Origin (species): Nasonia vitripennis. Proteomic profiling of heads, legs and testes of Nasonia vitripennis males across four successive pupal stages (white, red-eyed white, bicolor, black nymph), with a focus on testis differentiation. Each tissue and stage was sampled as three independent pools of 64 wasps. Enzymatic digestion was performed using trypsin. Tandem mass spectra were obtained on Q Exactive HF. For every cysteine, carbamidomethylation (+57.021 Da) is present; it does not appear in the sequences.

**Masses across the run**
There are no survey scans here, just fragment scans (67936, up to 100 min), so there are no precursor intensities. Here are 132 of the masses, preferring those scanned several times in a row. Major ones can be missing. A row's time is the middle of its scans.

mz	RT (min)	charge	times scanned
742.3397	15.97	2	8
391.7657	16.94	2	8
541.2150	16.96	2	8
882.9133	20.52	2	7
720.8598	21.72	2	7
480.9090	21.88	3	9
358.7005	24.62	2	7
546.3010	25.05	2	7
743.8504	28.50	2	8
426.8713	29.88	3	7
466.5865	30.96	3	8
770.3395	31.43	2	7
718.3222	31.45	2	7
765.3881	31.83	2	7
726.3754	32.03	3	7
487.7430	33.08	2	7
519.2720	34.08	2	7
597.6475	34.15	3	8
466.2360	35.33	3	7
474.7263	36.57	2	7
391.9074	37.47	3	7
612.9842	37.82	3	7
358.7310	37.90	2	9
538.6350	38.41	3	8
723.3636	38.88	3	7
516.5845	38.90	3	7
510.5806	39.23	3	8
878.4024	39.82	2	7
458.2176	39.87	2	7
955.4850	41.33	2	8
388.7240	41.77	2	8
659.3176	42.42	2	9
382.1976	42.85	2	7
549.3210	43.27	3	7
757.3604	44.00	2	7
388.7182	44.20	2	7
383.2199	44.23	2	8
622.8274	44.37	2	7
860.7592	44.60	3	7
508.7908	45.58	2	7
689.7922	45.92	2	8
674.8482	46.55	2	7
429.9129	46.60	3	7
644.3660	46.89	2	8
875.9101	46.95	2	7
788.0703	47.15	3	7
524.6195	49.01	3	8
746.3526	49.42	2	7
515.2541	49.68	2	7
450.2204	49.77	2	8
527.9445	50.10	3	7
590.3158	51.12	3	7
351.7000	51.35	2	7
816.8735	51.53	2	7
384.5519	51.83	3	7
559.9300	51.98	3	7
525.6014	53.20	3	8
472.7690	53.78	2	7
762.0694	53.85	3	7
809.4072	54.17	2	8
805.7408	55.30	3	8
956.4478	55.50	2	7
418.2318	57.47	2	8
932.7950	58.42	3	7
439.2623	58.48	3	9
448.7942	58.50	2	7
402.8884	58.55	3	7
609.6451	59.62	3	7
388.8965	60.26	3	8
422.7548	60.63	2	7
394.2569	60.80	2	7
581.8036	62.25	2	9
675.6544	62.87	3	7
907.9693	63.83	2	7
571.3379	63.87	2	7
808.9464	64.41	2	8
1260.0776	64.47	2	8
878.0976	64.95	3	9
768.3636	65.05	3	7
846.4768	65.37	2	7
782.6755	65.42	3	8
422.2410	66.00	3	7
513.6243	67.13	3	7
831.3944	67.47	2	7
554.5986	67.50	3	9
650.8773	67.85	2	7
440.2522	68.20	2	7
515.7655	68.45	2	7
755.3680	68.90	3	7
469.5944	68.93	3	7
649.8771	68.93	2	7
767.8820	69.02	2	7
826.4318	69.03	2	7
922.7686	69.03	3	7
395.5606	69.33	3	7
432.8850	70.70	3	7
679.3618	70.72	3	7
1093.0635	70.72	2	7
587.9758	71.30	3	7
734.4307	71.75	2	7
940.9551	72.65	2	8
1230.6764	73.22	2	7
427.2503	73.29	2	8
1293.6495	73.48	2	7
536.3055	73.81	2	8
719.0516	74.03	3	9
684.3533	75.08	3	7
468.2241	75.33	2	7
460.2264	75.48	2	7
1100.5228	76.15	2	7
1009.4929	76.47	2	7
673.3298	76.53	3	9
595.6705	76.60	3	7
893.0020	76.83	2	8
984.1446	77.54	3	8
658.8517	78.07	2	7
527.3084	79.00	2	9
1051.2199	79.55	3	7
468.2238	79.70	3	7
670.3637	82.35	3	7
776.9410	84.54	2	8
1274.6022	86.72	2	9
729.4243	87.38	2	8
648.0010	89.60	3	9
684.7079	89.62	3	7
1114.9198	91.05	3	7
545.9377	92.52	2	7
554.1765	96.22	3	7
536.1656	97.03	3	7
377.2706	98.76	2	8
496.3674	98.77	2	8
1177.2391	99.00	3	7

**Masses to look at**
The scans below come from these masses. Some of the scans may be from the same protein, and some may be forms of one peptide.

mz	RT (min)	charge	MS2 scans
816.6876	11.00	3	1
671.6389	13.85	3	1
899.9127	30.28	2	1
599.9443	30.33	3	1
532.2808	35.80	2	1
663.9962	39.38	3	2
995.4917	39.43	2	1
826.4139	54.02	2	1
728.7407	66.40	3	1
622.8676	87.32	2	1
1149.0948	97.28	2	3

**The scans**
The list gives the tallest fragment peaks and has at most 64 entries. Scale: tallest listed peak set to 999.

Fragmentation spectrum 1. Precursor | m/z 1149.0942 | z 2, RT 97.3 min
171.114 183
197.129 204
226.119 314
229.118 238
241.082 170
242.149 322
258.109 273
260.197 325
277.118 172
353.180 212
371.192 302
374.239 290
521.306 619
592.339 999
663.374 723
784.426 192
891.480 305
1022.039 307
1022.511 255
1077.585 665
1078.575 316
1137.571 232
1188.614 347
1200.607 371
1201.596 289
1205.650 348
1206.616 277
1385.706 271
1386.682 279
Leading candidate: no reliable match

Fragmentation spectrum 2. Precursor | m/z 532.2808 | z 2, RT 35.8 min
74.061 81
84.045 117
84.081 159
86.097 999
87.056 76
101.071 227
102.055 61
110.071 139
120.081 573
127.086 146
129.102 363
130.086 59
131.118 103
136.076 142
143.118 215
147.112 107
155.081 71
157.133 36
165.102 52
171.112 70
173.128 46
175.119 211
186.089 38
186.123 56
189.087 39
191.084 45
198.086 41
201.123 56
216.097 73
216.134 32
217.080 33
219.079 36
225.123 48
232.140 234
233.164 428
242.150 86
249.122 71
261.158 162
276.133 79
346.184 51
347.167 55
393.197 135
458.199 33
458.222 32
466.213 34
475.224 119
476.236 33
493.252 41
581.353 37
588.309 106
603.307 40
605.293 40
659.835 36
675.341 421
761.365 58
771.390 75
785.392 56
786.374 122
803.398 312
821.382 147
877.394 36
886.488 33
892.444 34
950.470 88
Leading candidate: IFQSIQDGR [99%]
Ion assignments: 84.045 [Q-NH3 immonium], 86.097 [L/I immonium], 101.071 [Q immonium], 120.081 [F immonium], 173.128 [int SI-CO], 175.119 [y1], 198.086 [int QS-H2O], 201.123 [int SI], 216.097 [int QS], 232.140 [y2], 233.164 [a2], 242.150 [int IQ], 261.158 [b2], 276.133 [int FQ], 347.167 [y3], 393.197 [y7-H2O²⁺], 458.199 [y4-NH3], 475.224 [y4], 588.309 [y5], 675.341 [y6], 785.392 [y7-H2O], 786.374 [y7-NH3], 803.398 [y7], 950.470 [y8]

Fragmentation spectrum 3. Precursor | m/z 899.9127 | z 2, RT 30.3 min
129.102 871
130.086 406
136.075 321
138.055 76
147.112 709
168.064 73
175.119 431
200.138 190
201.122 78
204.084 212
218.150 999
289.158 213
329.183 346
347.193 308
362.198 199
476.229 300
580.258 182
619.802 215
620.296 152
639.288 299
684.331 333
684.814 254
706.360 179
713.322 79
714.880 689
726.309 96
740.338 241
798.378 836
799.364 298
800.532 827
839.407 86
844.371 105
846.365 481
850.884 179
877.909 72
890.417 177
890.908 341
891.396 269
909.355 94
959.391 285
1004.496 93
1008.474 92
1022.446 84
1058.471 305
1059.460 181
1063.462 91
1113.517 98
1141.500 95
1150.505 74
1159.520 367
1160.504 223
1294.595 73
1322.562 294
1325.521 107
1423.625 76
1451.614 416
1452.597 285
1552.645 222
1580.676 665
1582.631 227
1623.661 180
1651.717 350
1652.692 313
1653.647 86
Leading candidate: SDLDEQRDVTYEEAK selected as M+1 [99%]
Ion assignments: 129.102 [y1-H2O], 130.086 [y1-NH3], 136.075 [Y immonium], 147.112 [y1], 200.138 [y2-H2O], 201.122 [y2-NH3], 218.150 [y2], 329.183 [y3-H2O], 347.193 [y3], 476.229 [y4], 580.258 [b10²⁺], 619.802 [y10²⁺], 639.288 [y5], 684.331 [y11²⁺], 726.309 [b12²⁺], 740.338 [y6], 798.378 [y13²⁺], 839.407 [y7], 844.371 [b7], 890.417 [precursor-H2O²⁺], 890.908 [precursor-NH3²⁺], 959.391 [b8], 1058.471 [b9], 1141.500 [b10-H2O], 1159.520 [b10], 1322.562 [b11], 1423.625 [a12], 1451.614 [b12], 1580.676 [b13], 1651.717 [b14]

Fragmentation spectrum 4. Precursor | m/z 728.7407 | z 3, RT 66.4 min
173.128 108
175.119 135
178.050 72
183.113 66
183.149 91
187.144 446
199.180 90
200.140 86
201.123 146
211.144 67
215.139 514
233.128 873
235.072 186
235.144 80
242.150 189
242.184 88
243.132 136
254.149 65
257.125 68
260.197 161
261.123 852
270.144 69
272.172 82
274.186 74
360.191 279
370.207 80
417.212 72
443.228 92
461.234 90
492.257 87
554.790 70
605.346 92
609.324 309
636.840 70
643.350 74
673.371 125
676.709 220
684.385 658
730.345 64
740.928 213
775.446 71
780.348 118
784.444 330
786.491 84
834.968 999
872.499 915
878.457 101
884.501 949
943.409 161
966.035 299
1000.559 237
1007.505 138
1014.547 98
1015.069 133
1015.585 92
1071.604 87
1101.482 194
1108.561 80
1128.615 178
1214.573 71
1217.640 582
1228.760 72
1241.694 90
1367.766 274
Leading candidate: GVPYVTSLPAQGIDREQIIK [99%]
Ion assignments: 187.144 [y3²⁺], 254.149 [b3], 257.125 [int AQG], 260.197 [y2], 360.191 [int VPY], 370.207 [int AQGI], 417.212 [b4], 676.709 [y18³⁺], 684.385 [y12²⁺], 740.928 [y13²⁺], 775.446 [y14-H2O²⁺], 784.444 [y14²⁺], 834.968 [y15²⁺], 884.501 [y16²⁺], 966.035 [y17²⁺], 1367.766 [y12]

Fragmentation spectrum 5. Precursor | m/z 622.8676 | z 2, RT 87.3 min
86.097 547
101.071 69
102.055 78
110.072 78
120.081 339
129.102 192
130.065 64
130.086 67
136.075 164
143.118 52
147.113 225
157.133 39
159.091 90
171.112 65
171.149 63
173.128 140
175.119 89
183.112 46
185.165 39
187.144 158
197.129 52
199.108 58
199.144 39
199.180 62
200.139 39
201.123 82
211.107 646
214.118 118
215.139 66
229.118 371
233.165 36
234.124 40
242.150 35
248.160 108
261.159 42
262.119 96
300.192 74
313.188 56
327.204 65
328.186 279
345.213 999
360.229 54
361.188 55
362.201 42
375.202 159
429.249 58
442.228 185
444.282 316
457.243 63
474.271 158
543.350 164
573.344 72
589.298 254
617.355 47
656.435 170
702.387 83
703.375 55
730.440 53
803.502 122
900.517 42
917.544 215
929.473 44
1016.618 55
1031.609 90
Leading candidate: [+42.0106]-SVVNFIVVPTK [99%]
Ion assignments: 86.097 [L/I immonium], 102.055 [a1], 120.081 [F immonium], 129.102 [y1-H2O], 130.086 [y1-NH3], 147.113 [y1], 171.112 [int PT-CO], 171.149 [int VV-CO], 197.129 [int VP], 199.108 [int PT], 199.144 [int VV], 201.123 [a2], 211.107 [b2-H2O], 214.118 [int VN], 229.118 [b2], 233.165 [int FI-CO], 234.124 [int NF-CO], 248.160 [y2], 261.159 [int FI], 262.119 [int NF], 300.192 [a3], 313.188 [int VVN], 327.204 [y3-H2O], 328.186 [b3], 345.213 [y3], 360.229 [int FIV], 361.188 [int VNF], 375.202 [int NFI], 442.228 [b4], 444.282 [y4], 474.271 [int VNFI], 543.350 [y5], 589.298 [b5], 656.435 [y6], 702.387 [b6], 803.502 [y7], 900.517 [b8], 917.544 [y8], 1016.618 [y9]

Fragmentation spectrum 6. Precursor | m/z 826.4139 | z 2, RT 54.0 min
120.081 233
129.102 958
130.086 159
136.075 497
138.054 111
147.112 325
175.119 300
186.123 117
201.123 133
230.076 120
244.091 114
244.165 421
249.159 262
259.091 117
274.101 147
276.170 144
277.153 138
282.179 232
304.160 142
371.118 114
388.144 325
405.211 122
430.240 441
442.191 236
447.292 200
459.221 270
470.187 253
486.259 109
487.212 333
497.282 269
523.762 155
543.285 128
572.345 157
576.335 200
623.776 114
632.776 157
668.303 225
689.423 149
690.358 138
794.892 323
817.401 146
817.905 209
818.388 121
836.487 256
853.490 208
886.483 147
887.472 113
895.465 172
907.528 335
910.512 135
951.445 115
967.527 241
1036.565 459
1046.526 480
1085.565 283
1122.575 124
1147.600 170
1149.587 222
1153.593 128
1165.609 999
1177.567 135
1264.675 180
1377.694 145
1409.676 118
Leading candidate: TGDNVEEAFLETAKK [99%]
Ion assignments: 120.081 [F immonium], 129.102 [y1-H2O], 130.086 [y1-NH3], 147.112 [y1], 274.101 [b3], 371.118 [b4-NH3], 388.144 [b4], 447.292 [y4], 459.221 [a5], 470.187 [b5-NH3], 487.212 [b5], 576.335 [y5], 689.423 [y6], 817.401 [precursor-H2O²⁺], 817.905 [precursor-NH3²⁺], 836.487 [y7], 907.528 [y8], 1036.565 [y9], 1147.600 [y10-H2O], 1165.609 [y10], 1264.675 [y11]

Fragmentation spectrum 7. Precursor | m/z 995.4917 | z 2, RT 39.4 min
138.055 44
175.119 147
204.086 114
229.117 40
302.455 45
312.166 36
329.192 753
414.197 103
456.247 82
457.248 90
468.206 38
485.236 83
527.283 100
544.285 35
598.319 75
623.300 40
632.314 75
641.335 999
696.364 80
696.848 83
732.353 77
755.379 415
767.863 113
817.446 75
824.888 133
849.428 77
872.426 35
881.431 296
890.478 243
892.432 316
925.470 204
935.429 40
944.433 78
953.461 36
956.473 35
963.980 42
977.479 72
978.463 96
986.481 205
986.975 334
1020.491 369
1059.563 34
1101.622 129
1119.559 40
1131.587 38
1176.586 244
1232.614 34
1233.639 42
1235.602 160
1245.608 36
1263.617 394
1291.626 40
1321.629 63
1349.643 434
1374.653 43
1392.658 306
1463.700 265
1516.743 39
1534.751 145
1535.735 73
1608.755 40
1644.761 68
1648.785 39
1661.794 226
Leading candidate: LDLNAAESGVQHNPSQPGR [99%]
Ion assignments: 175.119 [y1], 229.117 [b2], 312.166 [y3-NH3], 329.192 [y3], 414.197 [int DLNA], 456.247 [b4], 457.248 [y4], 527.283 [b5], 544.285 [y5], 598.319 [b6], 623.300 [y12-H2O²⁺], 632.314 [y12²⁺], 641.335 [y6], 696.848 [y13²⁺], 732.353 [y14²⁺], 755.379 [y7], 767.863 [y15²⁺], 824.888 [y16²⁺], 872.426 [y17-H2O²⁺], 881.431 [y17²⁺], 892.432 [y8], 953.461 [b10-NH3], 986.481 [precursor-H2O²⁺], 986.975 [precursor-NH3²⁺], 1020.491 [y9], 1119.559 [y10], 1176.586 [y11], 1235.602 [b12], 1245.608 [y12-H2O], 1263.617 [y12], 1349.643 [b13], 1374.653 [y13-H2O], 1392.658 [y13], 1463.700 [y14], 1516.743 [y15-H2O], 1534.751 [y15], 1644.761 [b16-NH3], 1648.785 [y16], 1661.794 [b16]

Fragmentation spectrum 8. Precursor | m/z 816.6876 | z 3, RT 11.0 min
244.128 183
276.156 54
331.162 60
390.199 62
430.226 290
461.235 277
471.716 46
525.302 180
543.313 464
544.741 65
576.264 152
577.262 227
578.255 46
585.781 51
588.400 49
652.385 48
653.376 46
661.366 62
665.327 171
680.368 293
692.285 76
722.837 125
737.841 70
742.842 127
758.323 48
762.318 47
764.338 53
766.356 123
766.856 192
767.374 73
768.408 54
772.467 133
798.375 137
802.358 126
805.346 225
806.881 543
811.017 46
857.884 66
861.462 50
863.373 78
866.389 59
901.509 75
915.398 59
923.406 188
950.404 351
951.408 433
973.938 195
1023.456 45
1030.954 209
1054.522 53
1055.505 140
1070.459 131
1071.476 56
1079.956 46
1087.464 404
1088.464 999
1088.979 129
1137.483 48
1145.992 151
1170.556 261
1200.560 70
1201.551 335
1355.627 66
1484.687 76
Leading candidate: SANDNTNQESTTDKHLDDNNSK [90%]
Ion assignments: 331.162 [y3-NH3], 471.716 [y8²⁺], 577.262 [y5], 692.285 [y6], 737.841 [y13²⁺], 802.358 [y14²⁺], 811.017 [precursor-NH3³⁺], 857.884 [y15-NH3²⁺], 866.389 [y15²⁺], 923.406 [y16²⁺], 973.938 [y17²⁺], 1030.954 [y18²⁺], 1079.956 [y19-NH3²⁺], 1088.464 [y19²⁺]
Probable co-eluting peptide: VSDKIHSTADDANEK (2+, m/z 815.39): 276.156 [y2], 390.199 [y3], 430.226 [b4], 461.235 [y4], 543.313 [b5], 576.264 [y5], 680.368 [b6], 863.373 [y8], 950.404 [y9], 1087.464 [y10]

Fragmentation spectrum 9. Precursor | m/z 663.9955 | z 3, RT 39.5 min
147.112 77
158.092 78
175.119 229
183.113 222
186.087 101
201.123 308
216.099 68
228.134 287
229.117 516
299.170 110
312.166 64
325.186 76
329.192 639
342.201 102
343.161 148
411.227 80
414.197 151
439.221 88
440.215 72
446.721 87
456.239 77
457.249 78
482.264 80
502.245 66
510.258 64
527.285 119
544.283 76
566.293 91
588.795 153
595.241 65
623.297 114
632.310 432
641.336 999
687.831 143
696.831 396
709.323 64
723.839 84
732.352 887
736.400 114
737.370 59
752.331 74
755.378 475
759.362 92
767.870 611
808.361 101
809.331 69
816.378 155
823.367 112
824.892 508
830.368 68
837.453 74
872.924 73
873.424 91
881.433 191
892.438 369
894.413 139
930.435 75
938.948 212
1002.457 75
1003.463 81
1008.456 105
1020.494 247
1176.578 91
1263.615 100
Same neutral mass as scan 7, at another charge and at about the same time. Recurring here: that scan's y11, y12, y12²⁺, y13²⁺, y14²⁺, y15²⁺, y16²⁺ and y17²⁺.
Leading candidate: LDLNAAESGVQHNPSQPGR [99%]
Ion assignments: 158.092 [y1-NH3], 175.119 [y1], 186.087 [int NA], 201.123 [a2], 216.099 [int SQ], 228.134 [int LN], 229.117 [b2], 299.170 [int LNA], 312.166 [y3-NH3], 329.192 [y3], 342.201 [b3], 343.161 [int DLN], 414.197 [int DLNA], 439.221 [b4-NH3], 446.721 [y8²⁺], 457.249 [y4], 510.258 [b5-NH3], 527.285 [b5], 544.283 [y5], 588.795 [y11²⁺], 632.310 [y12²⁺], 641.336 [y6], 687.831 [y13-H2O²⁺], 696.831 [y13²⁺], 732.352 [y14²⁺], 737.370 [y7-H2O], 755.378 [y7], 759.362 [y15-NH3²⁺], 767.870 [y15²⁺], 816.378 [y16-NH3²⁺], 824.892 [y16²⁺], 872.924 [y17-NH3²⁺], 873.424 [y17-NH3²⁺ iso1], 881.433 [y17²⁺], 892.438 [y8], 930.435 [y18-NH3²⁺], 938.948 [y18²⁺], 1003.463 [y9-NH3], 1020.494 [y9], 1176.578 [y11], 1263.615 [y12]

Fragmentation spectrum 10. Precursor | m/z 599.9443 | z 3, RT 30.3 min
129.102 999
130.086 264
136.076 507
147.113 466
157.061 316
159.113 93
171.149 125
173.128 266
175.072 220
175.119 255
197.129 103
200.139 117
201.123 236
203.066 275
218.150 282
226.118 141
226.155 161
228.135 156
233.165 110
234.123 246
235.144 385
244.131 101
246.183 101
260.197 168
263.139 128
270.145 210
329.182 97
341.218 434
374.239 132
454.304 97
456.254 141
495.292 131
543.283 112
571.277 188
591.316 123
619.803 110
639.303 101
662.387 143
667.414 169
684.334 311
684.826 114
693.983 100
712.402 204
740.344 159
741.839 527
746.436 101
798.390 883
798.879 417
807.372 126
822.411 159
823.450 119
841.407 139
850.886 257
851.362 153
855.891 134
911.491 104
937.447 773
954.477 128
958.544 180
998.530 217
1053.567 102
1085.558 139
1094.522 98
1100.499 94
Leading candidate: SDLDEQRDVTYEEAK [99%]
Ion assignments: 129.102 [y1-H2O], 130.086 [y1-NH3], 136.076 [Y immonium], 147.113 [y1], 175.072 [a2], 200.139 [y2-H2O], 201.123 [y2-NH3], 203.066 [b2], 218.150 [y2], 329.182 [y3-H2O], 619.803 [y10²⁺], 639.303 [y5], 740.344 [y6], 741.839 [y12²⁺], 855.891 [y14²⁺]

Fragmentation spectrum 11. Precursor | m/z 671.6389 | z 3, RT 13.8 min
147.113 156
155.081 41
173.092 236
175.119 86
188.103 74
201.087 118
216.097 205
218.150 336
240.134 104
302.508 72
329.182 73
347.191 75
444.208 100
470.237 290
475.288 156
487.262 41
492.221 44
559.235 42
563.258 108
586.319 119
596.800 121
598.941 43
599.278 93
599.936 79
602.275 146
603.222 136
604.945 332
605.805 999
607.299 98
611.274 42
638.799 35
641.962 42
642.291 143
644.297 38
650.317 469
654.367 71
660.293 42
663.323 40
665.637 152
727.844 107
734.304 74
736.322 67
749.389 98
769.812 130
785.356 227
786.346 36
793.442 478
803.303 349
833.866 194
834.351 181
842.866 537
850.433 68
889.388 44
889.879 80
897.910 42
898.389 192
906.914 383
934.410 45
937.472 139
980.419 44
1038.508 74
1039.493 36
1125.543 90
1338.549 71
Leading candidate: W[+31.9898]DKFLEEQDDAEEKAK [25%]; else anything else [75%]
Ion assignments: 147.113 [y1], 218.150 [y2], 329.182 [y6-H2O²⁺], 444.208 [y8-H2O²⁺], 475.288 [y4], 586.319 [y5-H2O], 665.637 [precursor-H2O³⁺], 769.812 [b12²⁺], 834.351 [b13²⁺], 889.388 [b14-H2O²⁺], 889.879 [b14-NH3²⁺], 897.910 [y15²⁺], 898.389 [b14²⁺], 980.419 [b7], 1338.549 [b10]

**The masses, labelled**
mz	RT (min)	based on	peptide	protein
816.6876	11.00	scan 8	SANDNTNQESTTDKHLDDNNSK	RRM domain-containing protein (A0A7M7QVR1)
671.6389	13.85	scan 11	W[+31.9898]DKFLEEQDDAEEKAK (only a guess)	RRM domain-containing protein (A0A7M7QVR1), if the peptide is right
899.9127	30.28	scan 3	SDLDEQRDVTYEEAK selected as M+1	Ras-related protein Rab-14 (A0A7M7TBW2)
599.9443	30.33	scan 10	SDLDEQRDVTYEEAK	Ras-related protein Rab-14 (A0A7M7TBW2)
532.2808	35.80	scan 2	IFQSIQDGR	Ras-related protein Rab-14 (A0A7M7TBW2)
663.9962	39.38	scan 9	LDLNAAESGVQHNPSQPGR	Ras-related protein Rab-14 (A0A7M7TBW2)
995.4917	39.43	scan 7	LDLNAAESGVQHNPSQPGR	Ras-related protein Rab-14 (A0A7M7TBW2)
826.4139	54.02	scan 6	TGDNVEEAFLETAKK	Ras-related protein Rab-14 (A0A7M7TBW2)
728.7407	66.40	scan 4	GVPYVTSLPAQGIDREQIIK	sphinganine-1-phosphate aldolase (A0A7M7R414)
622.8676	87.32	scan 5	[+42.0106]-SVVNFIVVPTK	sphinganine-1-phosphate aldolase (A0A7M7R414)
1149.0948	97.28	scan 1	unknown	-

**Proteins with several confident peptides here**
- Scans 2, 3, 6, 7, 9 and 10: 4 peptides of Ras-related protein Rab-14 (A0A7M7TBW2). These scans cover residues 126-140 and 157-199 of its 218 residues.
- Scans 4 and 5: 2 peptides of sphinganine-1-phosphate aldolase (100124107, A0A7M7R414). These scans cover residues 2-12 and 95-114 of its 567 residues.